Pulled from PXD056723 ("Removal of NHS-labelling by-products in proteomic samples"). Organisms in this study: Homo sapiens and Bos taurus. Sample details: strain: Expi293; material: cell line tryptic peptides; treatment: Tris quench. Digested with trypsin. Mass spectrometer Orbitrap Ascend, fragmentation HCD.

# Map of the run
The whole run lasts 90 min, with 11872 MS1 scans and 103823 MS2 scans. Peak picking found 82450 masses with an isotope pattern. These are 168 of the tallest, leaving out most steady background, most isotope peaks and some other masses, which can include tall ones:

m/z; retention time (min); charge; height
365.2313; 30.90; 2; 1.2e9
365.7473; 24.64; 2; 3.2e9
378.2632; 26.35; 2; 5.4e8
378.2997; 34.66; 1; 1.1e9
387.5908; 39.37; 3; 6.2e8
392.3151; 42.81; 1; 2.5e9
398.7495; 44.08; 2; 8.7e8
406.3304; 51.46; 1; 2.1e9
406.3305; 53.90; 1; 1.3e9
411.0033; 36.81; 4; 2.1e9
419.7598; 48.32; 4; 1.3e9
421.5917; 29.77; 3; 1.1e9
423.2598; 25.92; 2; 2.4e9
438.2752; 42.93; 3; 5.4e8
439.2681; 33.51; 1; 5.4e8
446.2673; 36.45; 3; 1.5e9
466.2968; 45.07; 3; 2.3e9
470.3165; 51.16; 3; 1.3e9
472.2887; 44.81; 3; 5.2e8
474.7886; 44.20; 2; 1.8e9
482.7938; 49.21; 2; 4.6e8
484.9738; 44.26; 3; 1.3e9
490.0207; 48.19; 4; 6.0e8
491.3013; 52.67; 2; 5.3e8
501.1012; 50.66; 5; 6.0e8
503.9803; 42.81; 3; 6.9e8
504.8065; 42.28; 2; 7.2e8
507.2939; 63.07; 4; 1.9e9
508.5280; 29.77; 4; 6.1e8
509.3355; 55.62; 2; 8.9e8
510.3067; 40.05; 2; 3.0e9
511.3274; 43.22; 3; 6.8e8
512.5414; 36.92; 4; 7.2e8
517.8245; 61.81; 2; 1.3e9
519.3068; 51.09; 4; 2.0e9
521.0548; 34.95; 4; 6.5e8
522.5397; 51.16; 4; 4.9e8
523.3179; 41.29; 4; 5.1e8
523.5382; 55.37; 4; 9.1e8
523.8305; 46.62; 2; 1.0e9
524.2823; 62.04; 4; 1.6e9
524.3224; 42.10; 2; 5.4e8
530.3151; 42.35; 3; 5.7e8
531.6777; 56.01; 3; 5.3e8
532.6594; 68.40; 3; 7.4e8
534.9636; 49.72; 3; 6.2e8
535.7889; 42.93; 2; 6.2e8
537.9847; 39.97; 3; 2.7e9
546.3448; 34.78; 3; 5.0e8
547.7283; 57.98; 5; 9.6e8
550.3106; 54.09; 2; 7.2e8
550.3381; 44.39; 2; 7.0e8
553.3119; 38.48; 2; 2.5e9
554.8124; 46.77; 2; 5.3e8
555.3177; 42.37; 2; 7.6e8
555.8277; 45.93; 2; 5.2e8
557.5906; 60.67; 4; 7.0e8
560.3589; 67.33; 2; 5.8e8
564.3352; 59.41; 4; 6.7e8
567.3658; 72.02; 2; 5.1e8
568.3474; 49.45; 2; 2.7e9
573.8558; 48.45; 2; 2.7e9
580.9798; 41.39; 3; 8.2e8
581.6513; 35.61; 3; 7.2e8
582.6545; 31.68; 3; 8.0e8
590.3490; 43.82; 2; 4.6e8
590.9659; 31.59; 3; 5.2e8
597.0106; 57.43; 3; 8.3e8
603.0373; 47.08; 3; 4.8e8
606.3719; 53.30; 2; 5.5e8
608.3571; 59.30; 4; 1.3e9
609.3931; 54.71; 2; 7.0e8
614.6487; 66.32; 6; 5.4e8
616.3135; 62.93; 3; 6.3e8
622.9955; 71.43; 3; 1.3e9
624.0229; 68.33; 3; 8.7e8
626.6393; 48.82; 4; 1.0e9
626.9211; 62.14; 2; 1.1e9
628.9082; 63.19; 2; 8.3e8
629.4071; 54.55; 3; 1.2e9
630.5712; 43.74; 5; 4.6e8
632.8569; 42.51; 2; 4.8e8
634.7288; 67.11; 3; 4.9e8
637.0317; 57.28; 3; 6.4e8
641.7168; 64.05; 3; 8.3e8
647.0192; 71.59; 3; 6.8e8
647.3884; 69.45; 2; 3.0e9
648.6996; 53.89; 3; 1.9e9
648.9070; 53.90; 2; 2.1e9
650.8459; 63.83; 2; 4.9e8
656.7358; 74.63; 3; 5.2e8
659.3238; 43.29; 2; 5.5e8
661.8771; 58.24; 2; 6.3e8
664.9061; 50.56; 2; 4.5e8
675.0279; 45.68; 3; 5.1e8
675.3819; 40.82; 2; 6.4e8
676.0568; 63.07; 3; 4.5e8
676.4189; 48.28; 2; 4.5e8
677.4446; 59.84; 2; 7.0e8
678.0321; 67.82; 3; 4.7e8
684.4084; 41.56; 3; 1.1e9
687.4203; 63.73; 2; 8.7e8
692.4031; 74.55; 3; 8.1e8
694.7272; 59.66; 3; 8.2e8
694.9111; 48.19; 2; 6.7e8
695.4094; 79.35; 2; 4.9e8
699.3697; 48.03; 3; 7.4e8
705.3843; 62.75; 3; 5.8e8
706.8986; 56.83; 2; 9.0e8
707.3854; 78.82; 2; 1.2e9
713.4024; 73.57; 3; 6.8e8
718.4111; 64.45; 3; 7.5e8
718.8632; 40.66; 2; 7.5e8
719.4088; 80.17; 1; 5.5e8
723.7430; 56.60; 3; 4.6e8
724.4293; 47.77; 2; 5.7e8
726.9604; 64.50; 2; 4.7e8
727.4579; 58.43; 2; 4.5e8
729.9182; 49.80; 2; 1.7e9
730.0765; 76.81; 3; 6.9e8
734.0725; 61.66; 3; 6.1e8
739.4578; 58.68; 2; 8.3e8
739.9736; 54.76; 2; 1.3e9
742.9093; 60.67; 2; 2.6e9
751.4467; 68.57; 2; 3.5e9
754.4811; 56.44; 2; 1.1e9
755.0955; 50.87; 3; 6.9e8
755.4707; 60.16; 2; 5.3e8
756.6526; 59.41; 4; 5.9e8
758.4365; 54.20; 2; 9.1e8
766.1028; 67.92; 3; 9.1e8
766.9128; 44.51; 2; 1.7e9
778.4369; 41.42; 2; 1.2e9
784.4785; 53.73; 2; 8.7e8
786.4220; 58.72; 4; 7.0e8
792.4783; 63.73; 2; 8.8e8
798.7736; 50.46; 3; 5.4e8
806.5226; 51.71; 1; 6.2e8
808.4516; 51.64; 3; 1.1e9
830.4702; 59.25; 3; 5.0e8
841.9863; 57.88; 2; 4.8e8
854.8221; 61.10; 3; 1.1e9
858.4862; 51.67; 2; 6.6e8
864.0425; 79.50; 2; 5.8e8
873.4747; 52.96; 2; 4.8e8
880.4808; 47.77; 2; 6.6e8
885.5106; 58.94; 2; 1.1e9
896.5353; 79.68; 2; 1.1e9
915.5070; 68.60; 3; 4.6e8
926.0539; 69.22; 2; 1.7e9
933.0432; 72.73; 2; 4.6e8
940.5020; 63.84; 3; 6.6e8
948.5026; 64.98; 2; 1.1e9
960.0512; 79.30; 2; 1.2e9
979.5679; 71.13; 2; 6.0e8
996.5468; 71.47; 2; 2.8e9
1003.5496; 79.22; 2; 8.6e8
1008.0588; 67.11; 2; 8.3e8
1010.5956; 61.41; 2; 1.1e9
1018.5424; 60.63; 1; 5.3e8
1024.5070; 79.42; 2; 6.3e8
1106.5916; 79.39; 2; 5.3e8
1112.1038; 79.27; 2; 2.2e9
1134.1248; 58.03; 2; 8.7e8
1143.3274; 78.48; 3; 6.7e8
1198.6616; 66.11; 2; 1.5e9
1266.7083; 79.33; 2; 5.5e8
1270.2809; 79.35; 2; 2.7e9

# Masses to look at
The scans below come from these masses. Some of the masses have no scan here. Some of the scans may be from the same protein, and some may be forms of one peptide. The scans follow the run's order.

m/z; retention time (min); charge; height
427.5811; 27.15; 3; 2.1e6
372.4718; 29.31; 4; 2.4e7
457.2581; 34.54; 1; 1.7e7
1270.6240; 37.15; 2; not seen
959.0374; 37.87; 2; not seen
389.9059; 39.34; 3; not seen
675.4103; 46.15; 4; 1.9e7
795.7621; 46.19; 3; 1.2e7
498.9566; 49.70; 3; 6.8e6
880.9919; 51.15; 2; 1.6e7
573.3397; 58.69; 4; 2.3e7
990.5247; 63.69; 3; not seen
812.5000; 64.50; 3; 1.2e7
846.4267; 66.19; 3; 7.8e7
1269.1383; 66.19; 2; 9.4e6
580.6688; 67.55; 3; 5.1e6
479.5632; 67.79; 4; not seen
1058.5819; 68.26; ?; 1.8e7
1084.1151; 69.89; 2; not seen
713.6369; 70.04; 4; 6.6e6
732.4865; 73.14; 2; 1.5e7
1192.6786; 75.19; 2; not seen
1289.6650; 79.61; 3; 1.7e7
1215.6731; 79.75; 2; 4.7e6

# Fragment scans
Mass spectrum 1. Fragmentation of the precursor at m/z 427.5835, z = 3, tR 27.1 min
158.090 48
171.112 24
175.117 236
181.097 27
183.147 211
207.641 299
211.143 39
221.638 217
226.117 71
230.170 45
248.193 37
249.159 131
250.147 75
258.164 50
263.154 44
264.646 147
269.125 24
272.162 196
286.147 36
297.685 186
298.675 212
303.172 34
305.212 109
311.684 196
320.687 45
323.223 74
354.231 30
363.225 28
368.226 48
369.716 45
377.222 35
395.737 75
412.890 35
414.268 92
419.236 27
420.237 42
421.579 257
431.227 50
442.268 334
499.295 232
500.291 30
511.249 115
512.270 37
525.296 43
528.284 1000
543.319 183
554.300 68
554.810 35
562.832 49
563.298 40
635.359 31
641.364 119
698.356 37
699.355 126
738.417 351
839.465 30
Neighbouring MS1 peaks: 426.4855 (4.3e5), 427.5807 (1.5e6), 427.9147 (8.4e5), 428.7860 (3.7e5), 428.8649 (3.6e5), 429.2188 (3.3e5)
Call: (tmtpro)-HTPLPQQR
Est. probability: 99%
Protein: Telomere length regulation protein TEL2 homolog (TELO2, Q9Y4R8)
Labelled peaks: 175.117 y1, 303.172 y2, 431.227 y3, 528.284 y4, 264.646 y4^2+, 641.364 y5, 738.417 y6, 369.716 y6^2+, 839.465 y7, 420.237 y7^2+, 442.268 b1, 221.638 b1^2+, 543.319 b2, 272.162 b2^2+, 320.687 b3^2+, 158.090 y1-17, 286.147 y2-17, 263.154 b2-18^2+, 311.684 b3-18^2+, 368.226 b4-18^2+, 414.268 a1, 421.579 p-18^3+, 183.147 int. PL-28, 211.143 int. PL, 226.117 int. PQ, 305.212 cleaved tag

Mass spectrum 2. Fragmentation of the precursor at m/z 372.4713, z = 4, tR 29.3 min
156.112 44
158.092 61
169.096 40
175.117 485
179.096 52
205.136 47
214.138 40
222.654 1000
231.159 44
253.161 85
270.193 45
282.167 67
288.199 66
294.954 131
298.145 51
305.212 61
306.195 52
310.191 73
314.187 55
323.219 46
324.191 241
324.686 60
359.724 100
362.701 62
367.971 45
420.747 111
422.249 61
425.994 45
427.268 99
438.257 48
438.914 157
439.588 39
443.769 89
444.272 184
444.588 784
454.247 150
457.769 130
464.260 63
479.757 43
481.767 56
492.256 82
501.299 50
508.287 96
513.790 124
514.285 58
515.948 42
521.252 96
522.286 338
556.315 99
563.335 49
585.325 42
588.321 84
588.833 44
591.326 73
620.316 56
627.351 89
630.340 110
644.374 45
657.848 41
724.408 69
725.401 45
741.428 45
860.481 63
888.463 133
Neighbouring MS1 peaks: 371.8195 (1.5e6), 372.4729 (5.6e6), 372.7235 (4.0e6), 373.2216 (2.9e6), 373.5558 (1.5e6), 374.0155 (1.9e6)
Call: (tmtpro)-RGEVPAELRR
Est. probability: 99%
Protein: NSFL1 cofactor p47 (NSFL1C, Q9UNZ2)
Labelled peaks: 175.117 y1, 222.654 y3^2+, 644.374 y5, 741.428 y6, 420.747 y7^2+, 513.790 y9^2+, 231.159 b1^2+, 324.191 b3^2+, 422.249 b5^2+, 457.769 b6^2+, 522.286 b7^2+, 438.257 b9^3+, 158.092 y1-17, 314.187 y2-17, 427.268 y3-17, 214.138 y3-17^2+, 556.315 y4-17, 627.351 y5-17, 724.408 y6-17, 362.701 y6-17^2+, 501.299 b2-17, 630.340 b3-17, 367.971 p-18^4+, 169.096 int. PA, 305.212 cleaved tag

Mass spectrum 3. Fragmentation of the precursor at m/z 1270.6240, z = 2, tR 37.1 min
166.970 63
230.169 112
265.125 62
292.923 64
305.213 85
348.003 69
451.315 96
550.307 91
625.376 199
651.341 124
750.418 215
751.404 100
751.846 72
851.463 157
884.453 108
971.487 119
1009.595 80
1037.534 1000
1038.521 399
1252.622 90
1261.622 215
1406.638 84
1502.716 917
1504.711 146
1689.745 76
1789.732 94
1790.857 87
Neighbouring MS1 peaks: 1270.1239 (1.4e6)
Call: (tmtpro)-SSATVTGEPPSYSSGSDSSK(tmtpro) as its M+1 isotope
Est. probability: 90%
Protein: Nuclear pore complex protein Nup214 (NUP214, P35658)
Labelled peaks: 451.315 y1, 625.376 y3, 884.453 y6, 971.487 y7, 1502.716 y12, 751.846 y12^2+, 550.307 b3, 750.418 b5, 851.463 b6, 1037.534 b8, 1261.622 p-17^2+, 305.213 cleaved tag

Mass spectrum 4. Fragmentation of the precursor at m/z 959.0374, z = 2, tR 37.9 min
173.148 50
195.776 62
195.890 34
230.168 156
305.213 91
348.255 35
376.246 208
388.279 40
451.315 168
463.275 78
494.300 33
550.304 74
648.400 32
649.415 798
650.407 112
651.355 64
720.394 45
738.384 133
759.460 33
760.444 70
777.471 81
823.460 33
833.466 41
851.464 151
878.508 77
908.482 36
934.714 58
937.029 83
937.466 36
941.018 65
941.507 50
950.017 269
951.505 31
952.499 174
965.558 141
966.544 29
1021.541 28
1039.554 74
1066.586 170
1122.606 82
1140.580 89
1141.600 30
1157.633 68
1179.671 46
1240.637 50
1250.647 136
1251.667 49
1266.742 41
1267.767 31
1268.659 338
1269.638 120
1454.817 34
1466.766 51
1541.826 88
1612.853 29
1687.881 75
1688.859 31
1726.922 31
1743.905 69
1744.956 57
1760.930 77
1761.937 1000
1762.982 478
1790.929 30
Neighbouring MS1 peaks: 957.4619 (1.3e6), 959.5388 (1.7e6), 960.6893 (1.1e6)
Call: (tmtpro)-ASSTSLTSTQPTK(tmtpro)
Est. probability: 99%
Protein: Nuclear pore complex protein Nup214 (NUP214, P35658)
Labelled peaks: 451.315 y1, 649.415 y3, 777.471 y4, 878.508 y5, 965.558 y6, 1066.586 y7, 1179.671 y8, 1266.742 y9, 1454.817 y11, 1541.826 y12, 376.246 b1, 463.275 b2, 550.304 b3, 651.355 b4, 738.384 b5, 851.464 b6, 952.499 b7, 1039.554 b8, 1140.580 b9, 1268.659 b10, 1466.766 b12, 759.460 y4-18, 760.444 y4-17, 720.394 b5-18, 833.466 b6-18, 1021.541 b8-18, 1122.606 b9-18, 1250.647 b10-18, 348.255 a1, 950.017 p-18^2+, 305.213 cleaved tag

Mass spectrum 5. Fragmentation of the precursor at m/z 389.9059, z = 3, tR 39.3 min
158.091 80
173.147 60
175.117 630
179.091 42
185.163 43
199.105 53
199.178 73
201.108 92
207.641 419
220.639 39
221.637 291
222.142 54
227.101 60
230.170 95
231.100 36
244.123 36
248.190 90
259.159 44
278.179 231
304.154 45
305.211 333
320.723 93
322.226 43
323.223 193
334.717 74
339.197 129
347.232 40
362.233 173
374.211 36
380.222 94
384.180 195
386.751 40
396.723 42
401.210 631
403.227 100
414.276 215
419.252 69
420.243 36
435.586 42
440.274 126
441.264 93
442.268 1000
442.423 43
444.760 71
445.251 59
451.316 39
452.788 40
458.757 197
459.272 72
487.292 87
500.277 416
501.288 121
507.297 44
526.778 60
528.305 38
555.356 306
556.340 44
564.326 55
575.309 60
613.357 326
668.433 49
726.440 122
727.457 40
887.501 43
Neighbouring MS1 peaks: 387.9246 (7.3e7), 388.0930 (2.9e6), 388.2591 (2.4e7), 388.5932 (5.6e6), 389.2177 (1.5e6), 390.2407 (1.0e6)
Call: (tmtpro)-HLLVPER
Est. probability: 90%
Protein: Nuclear pore complex protein Nup214 (NUP214, P35658)
Labelled peaks: 175.117 y1, 304.154 y2, 401.210 y3, 201.108 y3^2+, 500.277 y4, 613.357 y5, 726.440 y6, 442.268 b1, 221.637 b1^2+, 555.356 b2, 278.179 b2^2+, 668.433 b3, 334.717 b3^2+, 158.091 y1-17, 384.180 y3-17, 414.276 a1, 199.105 int. PE-28, 227.101 int. PE, 305.211 cleaved tag

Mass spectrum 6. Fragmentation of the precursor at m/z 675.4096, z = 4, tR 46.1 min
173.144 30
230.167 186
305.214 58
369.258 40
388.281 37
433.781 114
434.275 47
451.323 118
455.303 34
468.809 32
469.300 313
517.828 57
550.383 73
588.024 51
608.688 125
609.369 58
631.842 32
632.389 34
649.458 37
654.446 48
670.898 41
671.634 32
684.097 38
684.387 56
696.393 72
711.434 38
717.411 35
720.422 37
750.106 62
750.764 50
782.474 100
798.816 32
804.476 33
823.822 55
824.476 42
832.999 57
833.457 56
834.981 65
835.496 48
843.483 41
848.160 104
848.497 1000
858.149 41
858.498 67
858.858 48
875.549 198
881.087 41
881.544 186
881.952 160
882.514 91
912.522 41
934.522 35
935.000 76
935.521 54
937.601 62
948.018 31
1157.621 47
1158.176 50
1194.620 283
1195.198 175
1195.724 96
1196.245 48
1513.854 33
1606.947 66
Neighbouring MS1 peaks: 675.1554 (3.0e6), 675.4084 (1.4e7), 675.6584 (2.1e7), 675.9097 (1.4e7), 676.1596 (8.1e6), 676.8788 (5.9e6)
Call: (tmtpro)-K(tmtpro)EAPPMEK(tmtpro)PEVVK(tmtpro)
Est. probability: 99%
Protein: Small ribosomal subunit protein uS19 (RPS15, P62841)
Labelled peaks: 451.323 y1, 550.383 y2, 649.458 y3, 875.549 y5, 832.999 y9^2+, 588.024 y10^3+, 369.258 b1^2+, 433.781 b2^2+, 937.601 b3, 469.300 b3^2+, 517.828 b4^2+, 696.393 b7^2+, 750.106 b12^3+, 824.476 y9-17^2+, 670.898 p-18^4+, 305.214 cleaved tag

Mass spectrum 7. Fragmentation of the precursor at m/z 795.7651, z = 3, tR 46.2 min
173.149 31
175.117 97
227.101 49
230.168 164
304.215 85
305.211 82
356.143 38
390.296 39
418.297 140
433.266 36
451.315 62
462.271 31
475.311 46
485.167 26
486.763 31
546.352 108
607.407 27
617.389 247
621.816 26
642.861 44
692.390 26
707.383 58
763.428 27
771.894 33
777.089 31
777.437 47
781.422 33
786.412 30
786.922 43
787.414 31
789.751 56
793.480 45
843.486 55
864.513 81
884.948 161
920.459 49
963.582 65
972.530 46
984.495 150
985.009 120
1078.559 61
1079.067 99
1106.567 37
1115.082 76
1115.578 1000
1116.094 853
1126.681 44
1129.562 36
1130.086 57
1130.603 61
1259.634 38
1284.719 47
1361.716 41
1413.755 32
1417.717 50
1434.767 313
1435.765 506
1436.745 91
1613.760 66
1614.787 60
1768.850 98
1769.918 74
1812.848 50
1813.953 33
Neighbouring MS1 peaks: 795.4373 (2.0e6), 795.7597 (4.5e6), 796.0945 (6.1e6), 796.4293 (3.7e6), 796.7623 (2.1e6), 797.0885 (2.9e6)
Call: (tmtpro)-LGAAPEEESAYVAGEK(tmtpro)R
Est. probability: 99%
Protein: NSFL1 cofactor p47 (NSFL1C, Q9UNZ2)
Labelled peaks: 175.117 y1, 607.407 y2, 304.215 y2^2+, 793.480 y4, 864.513 y5, 963.582 y6, 1284.719 y9, 642.861 y9^2+, 1413.755 y10, 707.383 y10^2+, 771.894 y11^2+, 884.948 y13^2+, 920.459 y14^2+, 984.495 y16^2+, 418.297 b1, 475.311 b2, 546.352 b3, 617.389 b4, 843.486 b6, 972.530 b7, 1259.634 b10, 390.296 a1, 789.751 p-18^3+, 356.143 int. PEE, 305.211 cleaved tag

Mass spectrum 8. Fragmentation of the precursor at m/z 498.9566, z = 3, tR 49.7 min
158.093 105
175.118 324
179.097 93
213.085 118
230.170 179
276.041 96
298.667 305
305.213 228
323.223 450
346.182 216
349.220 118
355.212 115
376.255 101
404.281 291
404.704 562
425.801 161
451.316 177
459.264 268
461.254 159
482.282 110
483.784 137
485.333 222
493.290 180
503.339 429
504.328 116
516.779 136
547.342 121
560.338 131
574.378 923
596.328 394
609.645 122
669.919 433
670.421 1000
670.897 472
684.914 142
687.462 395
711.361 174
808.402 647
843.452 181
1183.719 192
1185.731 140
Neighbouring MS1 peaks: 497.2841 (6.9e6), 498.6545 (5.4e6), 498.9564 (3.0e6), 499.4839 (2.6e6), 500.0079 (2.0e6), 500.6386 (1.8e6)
Call: (tmtpro)-VVALPDHLGNR
Est. probability: 99%
Protein: Telomere length regulation protein TEL2 homolog (TELO2, Q9Y4R8)
Labelled peaks: 175.118 y1, 346.182 y3, 459.264 y4, 596.328 y5, 298.667 y5^2+, 711.361 y6, 808.402 y7, 404.704 y7^2+, 461.254 y8^2+, 404.281 b1, 574.378 b3, 687.462 b4, 158.093 y1-17, 485.333 b2-18, 493.290 p-17^3+, 213.085 int. PD, 305.213 cleaved tag

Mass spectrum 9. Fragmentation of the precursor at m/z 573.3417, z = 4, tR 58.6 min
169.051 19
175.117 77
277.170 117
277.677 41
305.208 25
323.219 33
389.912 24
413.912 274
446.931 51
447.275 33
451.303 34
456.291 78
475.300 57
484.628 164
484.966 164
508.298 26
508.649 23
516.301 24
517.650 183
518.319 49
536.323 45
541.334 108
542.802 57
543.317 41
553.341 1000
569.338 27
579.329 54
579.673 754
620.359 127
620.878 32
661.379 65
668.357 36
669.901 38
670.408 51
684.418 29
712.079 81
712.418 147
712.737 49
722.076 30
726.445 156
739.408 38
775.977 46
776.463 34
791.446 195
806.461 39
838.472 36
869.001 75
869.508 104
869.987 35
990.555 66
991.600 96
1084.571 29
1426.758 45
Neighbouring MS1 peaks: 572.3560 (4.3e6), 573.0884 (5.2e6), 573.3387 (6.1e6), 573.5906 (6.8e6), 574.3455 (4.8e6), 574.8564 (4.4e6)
Call: no reliable match

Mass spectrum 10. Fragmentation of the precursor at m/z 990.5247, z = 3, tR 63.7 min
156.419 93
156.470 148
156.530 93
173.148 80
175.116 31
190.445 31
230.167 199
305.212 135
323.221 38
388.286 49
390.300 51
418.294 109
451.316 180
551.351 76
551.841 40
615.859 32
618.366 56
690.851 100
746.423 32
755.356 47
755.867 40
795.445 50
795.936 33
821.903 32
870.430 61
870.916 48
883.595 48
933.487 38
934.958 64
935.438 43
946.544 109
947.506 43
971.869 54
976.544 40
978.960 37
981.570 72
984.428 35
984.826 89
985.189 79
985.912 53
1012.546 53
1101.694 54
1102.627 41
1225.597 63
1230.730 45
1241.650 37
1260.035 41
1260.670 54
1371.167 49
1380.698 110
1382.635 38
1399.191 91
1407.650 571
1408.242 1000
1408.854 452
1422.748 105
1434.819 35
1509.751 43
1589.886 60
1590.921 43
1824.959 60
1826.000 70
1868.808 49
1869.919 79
Call: (tmtpro)-LAEQAERYDEMVESMK(tmtpro)K(tmtpro)
Est. probability: 99%
Protein: 14-3-3 protein epsilon (YWHAE, P62258)
Labelled peaks: 451.316 y1, 1101.694 y4, 551.351 y4^2+, 1230.730 y5, 1589.886 y8, 795.445 y8^2+, 1012.546 y11^2+, 418.294 b1, 618.366 b3, 746.423 b4, 1102.627 b7, 1380.698 b9, 690.851 b9^2+, 1509.751 b10, 870.430 b12^2+, 934.958 b13^2+, 390.300 a1, 305.212 cleaved tag

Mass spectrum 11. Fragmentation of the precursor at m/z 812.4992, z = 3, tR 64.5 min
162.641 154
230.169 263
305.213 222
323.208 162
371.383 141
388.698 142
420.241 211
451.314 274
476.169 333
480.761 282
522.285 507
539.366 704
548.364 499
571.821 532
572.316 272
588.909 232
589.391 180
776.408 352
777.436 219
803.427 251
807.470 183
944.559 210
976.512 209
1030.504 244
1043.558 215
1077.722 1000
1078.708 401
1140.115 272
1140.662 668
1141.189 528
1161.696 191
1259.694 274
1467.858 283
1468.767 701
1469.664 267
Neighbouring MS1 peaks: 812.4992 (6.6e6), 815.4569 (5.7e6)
Call: (tmtpro)-DVQEIATVVVPK(tmtpro)PK(tmtpro)
Est. probability: 90%
Protein: Protein LLP homolog (LLPH, Q9BRT6)
Labelled peaks: 451.314 y1, 548.364 y2, 1077.722 y4, 539.366 y4^2+, 588.909 y5^2+, 420.241 b1, 776.408 b4, 1259.694 b9, 944.559 b12^2+, 1043.558 b7-18, 305.213 cleaved tag

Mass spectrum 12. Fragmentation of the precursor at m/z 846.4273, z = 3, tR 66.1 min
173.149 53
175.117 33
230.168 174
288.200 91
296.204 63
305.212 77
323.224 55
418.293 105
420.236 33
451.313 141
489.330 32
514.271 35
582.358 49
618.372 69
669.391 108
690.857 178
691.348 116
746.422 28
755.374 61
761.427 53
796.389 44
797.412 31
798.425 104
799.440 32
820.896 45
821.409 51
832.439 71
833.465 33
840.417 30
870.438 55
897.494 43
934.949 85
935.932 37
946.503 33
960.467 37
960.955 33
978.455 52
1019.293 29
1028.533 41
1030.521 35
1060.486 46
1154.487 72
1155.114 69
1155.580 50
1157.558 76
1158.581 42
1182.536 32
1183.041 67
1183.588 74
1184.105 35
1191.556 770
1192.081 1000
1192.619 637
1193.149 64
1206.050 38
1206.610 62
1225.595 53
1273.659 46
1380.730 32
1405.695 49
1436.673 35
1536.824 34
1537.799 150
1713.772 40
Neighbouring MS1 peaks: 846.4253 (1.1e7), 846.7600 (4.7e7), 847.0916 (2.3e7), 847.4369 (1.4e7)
Compared with scan 10, this peptide measures about 432.29 Da lighter. Recurring here: that scan's b1, b3, b4, b9^2+, b12^2+, b13^2+ and y1. Moved by the same mass, divided by the ion's charge: that scan's y4 to 669.391 (y3 here), y5 to 798.425 (y4 here), y11^2+ to 796.389 (y10^2+ here).
Call: (tmtpro)-LAEQAERYDEMVESMK(tmtpro)
Est. probability: 99%
Protein: 14-3-3 protein epsilon (YWHAE, P62258)
Labelled peaks: 451.313 y1, 582.358 y2, 669.391 y3, 798.425 y4, 897.494 y5, 1028.533 y6, 1157.558 y7, 796.389 y10^2+, 960.467 y13^2+, 1060.486 y15^2+, 418.293 b1, 489.330 b2, 618.372 b3, 746.422 b4, 946.503 b6, 1380.730 b9, 690.857 b9^2+, 755.374 b10^2+, 820.896 b11^2+, 870.438 b12^2+, 934.949 b13^2+, 978.455 b14^2+, 799.440 b5-18, 840.417 p-18^3+, 305.212 cleaved tag

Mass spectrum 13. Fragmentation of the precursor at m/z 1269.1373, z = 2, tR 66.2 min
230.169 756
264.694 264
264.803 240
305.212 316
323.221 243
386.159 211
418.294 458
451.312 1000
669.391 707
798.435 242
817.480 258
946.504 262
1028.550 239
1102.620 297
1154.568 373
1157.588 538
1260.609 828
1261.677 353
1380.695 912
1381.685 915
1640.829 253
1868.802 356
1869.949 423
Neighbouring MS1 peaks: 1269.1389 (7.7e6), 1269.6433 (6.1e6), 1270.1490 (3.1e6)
The same neutral mass as scan 12, in a different charge state and at about the same time. The peaks in common include scan 12's b1, b6, y1, y3, y4 and y6.
Call: (tmtpro)-LAEQAERYDEMVESMK(tmtpro)
Est. probability: 99%
Protein: 14-3-3 protein epsilon (YWHAE, P62258)
Labelled peaks: 451.312 y1, 669.391 y3, 798.435 y4, 1028.550 y6, 1157.588 y7, 418.294 b1, 817.480 b5, 946.504 b6, 1102.620 b7, 1380.695 b9, 305.212 cleaved tag

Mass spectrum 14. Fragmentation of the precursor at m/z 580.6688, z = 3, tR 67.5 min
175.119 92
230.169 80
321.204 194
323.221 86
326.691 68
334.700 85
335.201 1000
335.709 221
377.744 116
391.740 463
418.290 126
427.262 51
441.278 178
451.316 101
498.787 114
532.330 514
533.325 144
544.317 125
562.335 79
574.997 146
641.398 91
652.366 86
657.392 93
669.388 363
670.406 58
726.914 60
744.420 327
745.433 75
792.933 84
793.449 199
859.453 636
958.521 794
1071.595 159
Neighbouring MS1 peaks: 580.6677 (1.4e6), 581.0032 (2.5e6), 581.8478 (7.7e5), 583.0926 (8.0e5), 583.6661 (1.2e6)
Call: (tmtpro)-LNHLVDSLQQLR
Est. probability: 99%
Protein: Nuclear pore complex protein Nup214 (NUP214, P35658)
Labelled peaks: 175.119 y1, 544.317 y4, 657.392 y5, 744.420 y6, 859.453 y7, 958.521 y8, 1071.595 y9, 418.290 b1, 532.330 b2, 669.388 b3, 335.201 b3^2+, 391.740 b4^2+, 441.278 b5^2+, 498.787 b6^2+, 726.914 b10^2+, 652.366 b3-17, 326.691 b3-17^2+, 641.398 a3, 574.997 p-17^3+

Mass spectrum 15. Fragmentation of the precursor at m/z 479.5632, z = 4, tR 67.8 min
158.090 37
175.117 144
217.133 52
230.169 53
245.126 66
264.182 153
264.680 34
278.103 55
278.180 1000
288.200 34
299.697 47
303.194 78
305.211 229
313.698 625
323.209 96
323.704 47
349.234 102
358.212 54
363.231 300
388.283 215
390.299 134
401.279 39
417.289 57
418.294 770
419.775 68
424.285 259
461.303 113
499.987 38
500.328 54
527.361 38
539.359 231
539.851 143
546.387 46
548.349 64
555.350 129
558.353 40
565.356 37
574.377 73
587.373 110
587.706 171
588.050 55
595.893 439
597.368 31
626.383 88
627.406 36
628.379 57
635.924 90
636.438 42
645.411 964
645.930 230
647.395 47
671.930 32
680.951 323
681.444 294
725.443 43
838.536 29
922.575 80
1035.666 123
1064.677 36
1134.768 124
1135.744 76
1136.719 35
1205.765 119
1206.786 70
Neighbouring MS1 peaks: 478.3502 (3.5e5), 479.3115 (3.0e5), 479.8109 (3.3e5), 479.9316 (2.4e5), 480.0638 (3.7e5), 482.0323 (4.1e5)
Call: (tmtpro)-LHAVLK(tmtpro)PFLLR
Est. probability: 99%
Protein: SWI/SNF-related matrix-associated actin-dependent regulator of chromatin subfamily A member 1 (SMARCA1, P28370)
Labelled peaks: 175.117 y1, 288.200 y2, 401.279 y3, 548.349 y4, 645.411 y5, 323.209 y5^2+, 539.359 y6^2+, 595.893 y7^2+, 680.951 y9^2+, 499.987 y10^3+, 418.294 b1, 555.350 b2, 278.180 b2^2+, 626.383 b3, 313.698 b3^2+, 725.443 b4, 363.231 b4^2+, 838.536 b5, 419.775 b5^2+, 635.924 b6^2+, 424.285 b6^3+, 158.090 y1-17, 628.379 y5-17, 587.373 y7-17^2+, 627.406 b6-17^2+, 390.299 a1, 527.361 a2, 217.133 int. PF-28, 245.126 int. PF, 358.212 int. PFL, 546.387 int. LK(tmtpro), 305.211 cleaved tag

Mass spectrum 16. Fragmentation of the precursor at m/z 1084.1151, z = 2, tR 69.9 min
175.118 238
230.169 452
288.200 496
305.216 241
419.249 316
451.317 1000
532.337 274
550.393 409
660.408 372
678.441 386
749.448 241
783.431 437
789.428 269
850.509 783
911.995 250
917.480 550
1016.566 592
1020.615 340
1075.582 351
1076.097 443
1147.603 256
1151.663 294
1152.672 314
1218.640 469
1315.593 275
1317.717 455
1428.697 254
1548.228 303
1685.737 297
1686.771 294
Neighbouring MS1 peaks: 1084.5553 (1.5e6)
Call: (tmtpro)-NLQEQVMAVTAQVK(tmtpro)
Est. probability: 99%
Protein: Neuroguidin (NGDN, Q8NEJ9)
Labelled peaks: 451.317 y1, 550.393 y2, 678.441 y3, 1020.615 y7, 1151.663 y8, 419.249 b1, 532.337 b2, 660.408 b3, 789.428 b4, 917.480 b5, 1016.566 b6, 1147.603 b7, 1218.640 b8, 1317.717 b9, 1152.672 y8 isotope

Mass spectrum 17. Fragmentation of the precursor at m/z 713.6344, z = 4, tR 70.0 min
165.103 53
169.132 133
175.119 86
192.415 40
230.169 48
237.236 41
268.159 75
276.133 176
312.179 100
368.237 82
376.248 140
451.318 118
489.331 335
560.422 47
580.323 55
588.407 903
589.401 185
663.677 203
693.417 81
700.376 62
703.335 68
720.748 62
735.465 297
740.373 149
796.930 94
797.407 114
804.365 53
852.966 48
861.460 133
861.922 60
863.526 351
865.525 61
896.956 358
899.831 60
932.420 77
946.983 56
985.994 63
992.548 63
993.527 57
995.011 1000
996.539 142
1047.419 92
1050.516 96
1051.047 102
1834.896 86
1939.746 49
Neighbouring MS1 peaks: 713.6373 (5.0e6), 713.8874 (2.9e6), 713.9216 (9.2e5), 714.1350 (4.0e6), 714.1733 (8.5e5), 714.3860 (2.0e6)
Call: (tmtpro)-ALVFQPVAELK(tmtpro)DQTDFEHR
Est. probability: 99%
Protein: ATP-dependent 6-phosphofructokinase, muscle type (PFKM, P08237)
Labelled peaks: 175.119 y1, 312.179 y2, 804.365 y6, 932.420 y7, 740.373 y9^2+, 796.930 y10^2+, 861.460 y11^2+, 896.956 y12^2+, 995.011 y14^2+, 663.677 y14^3+, 376.248 b1, 489.331 b2, 588.407 b3, 735.465 b4, 863.526 b5, 985.994 y14-18^2+, 1050.516 y15-17^2+, 276.133 int. FQ

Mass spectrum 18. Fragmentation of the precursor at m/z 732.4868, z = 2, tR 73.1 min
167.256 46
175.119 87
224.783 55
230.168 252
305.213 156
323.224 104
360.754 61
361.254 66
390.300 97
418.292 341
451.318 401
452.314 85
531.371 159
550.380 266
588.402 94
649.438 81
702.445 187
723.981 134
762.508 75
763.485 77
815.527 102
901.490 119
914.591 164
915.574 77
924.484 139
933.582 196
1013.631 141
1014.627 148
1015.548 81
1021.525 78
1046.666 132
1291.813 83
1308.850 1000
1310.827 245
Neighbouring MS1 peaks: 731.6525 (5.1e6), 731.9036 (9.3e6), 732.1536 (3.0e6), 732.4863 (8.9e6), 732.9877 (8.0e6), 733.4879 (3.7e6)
Call: (tmtpro)-LLGNLVVK(tmtpro)
Est. probability: 99%
Protein: Telomere length regulation protein TEL2 homolog (TELO2, Q9Y4R8)
Labelled peaks: 451.318 y1, 550.380 y2, 418.292 b1, 588.402 b3, 702.445 b4, 815.527 b5, 914.591 b6, 390.300 a1, 723.981 p-17^2+, 305.213 cleaved tag

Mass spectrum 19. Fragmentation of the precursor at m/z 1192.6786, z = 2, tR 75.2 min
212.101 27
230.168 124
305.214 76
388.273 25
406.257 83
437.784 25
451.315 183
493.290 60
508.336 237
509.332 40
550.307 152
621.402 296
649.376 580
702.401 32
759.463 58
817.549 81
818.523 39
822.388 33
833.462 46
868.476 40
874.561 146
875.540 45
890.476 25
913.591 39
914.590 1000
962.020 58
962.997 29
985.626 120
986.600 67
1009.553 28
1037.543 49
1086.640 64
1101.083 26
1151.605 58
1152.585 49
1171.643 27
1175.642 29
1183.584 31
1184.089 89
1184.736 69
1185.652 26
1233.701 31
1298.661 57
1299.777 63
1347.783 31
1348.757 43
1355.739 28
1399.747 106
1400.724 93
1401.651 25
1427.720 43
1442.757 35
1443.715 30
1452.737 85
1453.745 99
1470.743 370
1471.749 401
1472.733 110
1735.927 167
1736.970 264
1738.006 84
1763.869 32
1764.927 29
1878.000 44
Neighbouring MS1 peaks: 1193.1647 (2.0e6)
Call: (tmtpro)-TSGVPSGFNFTAPPVLGK(tmtpro)
Est. probability: 90%
Protein: Nuclear pore complex protein Nup214 (NUP214, P35658)
Labelled peaks: 451.315 y1, 508.336 y2, 817.549 y5, 914.590 y6, 985.626 y7, 1347.783 y10, 1735.927 y14, 868.476 y14^2+, 406.257 b1, 493.290 b2, 550.307 b3, 649.376 b4, 833.462 b6, 890.476 b7, 1037.543 b8, 1151.605 b9, 1298.661 b10, 1470.743 b12, 1452.737 b12-18, 1009.553 a8, 305.214 cleaved tag, 1453.745 b12-18 isotope, 1471.749 b12 isotope

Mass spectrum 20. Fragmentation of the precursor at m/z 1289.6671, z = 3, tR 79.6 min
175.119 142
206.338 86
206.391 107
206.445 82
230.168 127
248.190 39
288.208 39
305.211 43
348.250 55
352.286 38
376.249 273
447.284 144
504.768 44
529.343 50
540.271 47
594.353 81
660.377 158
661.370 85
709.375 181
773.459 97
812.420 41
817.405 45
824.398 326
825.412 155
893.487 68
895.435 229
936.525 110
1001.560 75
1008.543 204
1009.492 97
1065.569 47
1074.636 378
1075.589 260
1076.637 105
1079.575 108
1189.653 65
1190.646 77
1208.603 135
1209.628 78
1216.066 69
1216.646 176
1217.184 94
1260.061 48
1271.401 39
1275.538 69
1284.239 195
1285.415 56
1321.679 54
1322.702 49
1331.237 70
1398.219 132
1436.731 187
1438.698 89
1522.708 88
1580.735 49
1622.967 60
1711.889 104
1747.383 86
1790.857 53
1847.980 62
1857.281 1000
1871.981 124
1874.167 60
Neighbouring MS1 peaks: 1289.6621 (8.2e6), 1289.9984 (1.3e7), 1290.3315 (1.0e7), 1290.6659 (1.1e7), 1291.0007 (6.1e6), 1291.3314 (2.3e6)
Call: (tmtpro)-AAFDDAIAELDTLSEESYK(tmtpro)DSTLIMQLLR
Est. probability: 99%
Protein: 14-3-3 protein epsilon (YWHAE, P62258)
Labelled peaks: 175.119 y1, 288.208 y2, 529.343 y4, 660.377 y5, 773.459 y6, 1074.636 y9, 1189.653 y10, 936.525 y13^2+, 1065.569 y15^2+, 376.249 b1, 447.284 b2, 594.353 b3, 709.375 b4, 824.398 b5, 895.435 b6, 1008.543 b7, 1079.575 b8, 1208.603 b9, 1321.679 b10, 1436.731 b11, 348.250 a1, 305.211 cleaved tag, 1190.646 y10 isotope

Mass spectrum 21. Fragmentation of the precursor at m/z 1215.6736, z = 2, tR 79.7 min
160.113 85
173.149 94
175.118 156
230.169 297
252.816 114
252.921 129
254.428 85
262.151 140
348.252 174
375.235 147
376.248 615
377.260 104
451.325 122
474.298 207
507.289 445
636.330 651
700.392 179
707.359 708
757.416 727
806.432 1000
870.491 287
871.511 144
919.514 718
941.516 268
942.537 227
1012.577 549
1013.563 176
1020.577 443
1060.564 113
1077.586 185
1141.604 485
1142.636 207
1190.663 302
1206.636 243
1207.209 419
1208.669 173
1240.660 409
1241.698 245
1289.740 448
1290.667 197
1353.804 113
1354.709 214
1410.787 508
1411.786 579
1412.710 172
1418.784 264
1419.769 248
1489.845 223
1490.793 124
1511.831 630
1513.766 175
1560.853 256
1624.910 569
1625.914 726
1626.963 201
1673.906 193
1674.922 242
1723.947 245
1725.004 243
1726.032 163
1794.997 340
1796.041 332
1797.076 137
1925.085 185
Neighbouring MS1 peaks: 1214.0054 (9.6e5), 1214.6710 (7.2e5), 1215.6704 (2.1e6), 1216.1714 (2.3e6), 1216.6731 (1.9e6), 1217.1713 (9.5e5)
Call: (tmtpro)-AMEAVLTGLVEAALGPEVLSR
Est. probability: 99%
Protein: Telomere length regulation protein TEL2 homolog (TELO2, Q9Y4R8)
Labelled peaks: 175.118 y1, 262.151 y2, 375.235 y3, 474.298 y4, 700.392 y6, 757.416 y7, 870.491 y8, 941.516 y9, 1012.577 y10, 1141.604 y11, 1240.660 y12, 1410.787 y14, 1511.831 y15, 1624.910 y16, 1794.997 y18, 376.248 b1, 507.289 b2, 636.330 b3, 707.359 b4, 806.432 b5, 919.514 b6, 1020.577 b7, 1077.586 b8, 1190.663 b9, 1289.740 b10, 1418.784 b11, 1560.853 b13, 1673.906 b14, 348.252 a1, 1411.786 y14 isotope, 1625.914 y16 isotope, 1674.922 b14 isotope

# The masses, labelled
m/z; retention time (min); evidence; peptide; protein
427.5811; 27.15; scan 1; (tmtpro)-HTPLPQQR; TELO2
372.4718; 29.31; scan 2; (tmtpro)-RGEVPAELRR; NSFL1C
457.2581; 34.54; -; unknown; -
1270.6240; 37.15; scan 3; (tmtpro)-SSATVTGEPPSYSSGSDSSK(tmtpro) as its M+1 isotope; NUP214
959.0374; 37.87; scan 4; (tmtpro)-ASSTSLTSTQPTK(tmtpro); NUP214
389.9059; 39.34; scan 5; (tmtpro)-HLLVPER; NUP214
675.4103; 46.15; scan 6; (tmtpro)-K(tmtpro)EAPPMEK(tmtpro)PEVVK(tmtpro); RPS15
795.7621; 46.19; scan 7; (tmtpro)-LGAAPEEESAYVAGEK(tmtpro)R; NSFL1C
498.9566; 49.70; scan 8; (tmtpro)-VVALPDHLGNR; TELO2
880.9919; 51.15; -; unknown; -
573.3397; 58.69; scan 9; unknown; -
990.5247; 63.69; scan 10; (tmtpro)-LAEQAERYDEMVESMK(tmtpro)K(tmtpro); YWHAE
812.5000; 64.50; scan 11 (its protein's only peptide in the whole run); (tmtpro)-DVQEIATVVVPK(tmtpro)PK(tmtpro); LLPH (rests on one peptide)
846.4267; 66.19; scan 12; (tmtpro)-LAEQAERYDEMVESMK(tmtpro); YWHAE
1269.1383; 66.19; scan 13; (tmtpro)-LAEQAERYDEMVESMK(tmtpro); YWHAE
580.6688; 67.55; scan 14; (tmtpro)-LNHLVDSLQQLR; NUP214
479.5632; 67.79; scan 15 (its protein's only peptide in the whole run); (tmtpro)-LHAVLK(tmtpro)PFLLR; SMARCA1 (rests on one peptide)
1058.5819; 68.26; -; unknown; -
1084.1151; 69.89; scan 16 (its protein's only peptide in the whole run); (tmtpro)-NLQEQVMAVTAQVK(tmtpro); NGDN (rests on one peptide)
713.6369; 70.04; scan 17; (tmtpro)-ALVFQPVAELK(tmtpro)DQTDFEHR; PFKM
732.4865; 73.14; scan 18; (tmtpro)-LLGNLVVK(tmtpro); TELO2
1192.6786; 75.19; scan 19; (tmtpro)-TSGVPSGFNFTAPPVLGK(tmtpro); NUP214
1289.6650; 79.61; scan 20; (tmtpro)-AAFDDAIAELDTLSEESYK(tmtpro)DSTLIMQLLR; YWHAE
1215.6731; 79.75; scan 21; (tmtpro)-AMEAVLTGLVEAALGPEVLSR; TELO2

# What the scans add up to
- Scans 1, 8, 18 and 21: 4 peptides of Telomere length regulation protein TEL2 homolog (TELO2, Q9Y4R8). These scans cover residues 160-170, 263-291 and 351-358 of its 837 residues.
- Scans 2 and 7: 2 peptides of NSFL1 cofactor p47 (NSFL1C, Q9UNZ2). These scans cover residues 157-173 and 215-224 of its 370 residues.
- Scans 3, 4, 5, 14 and 19: 5 peptides of Nuclear pore complex protein Nup214 (NUP214, P35658). These scans cover residues 491-510, 848-854, 875-886 and 1352-1382 of its 2090 residues.
- Scans 10, 12, 13 and 20: 3 peptides of 14-3-3 protein epsilon (YWHAE, P62258). These scans cover residues 13-29 and 197-225 of its 255 residues.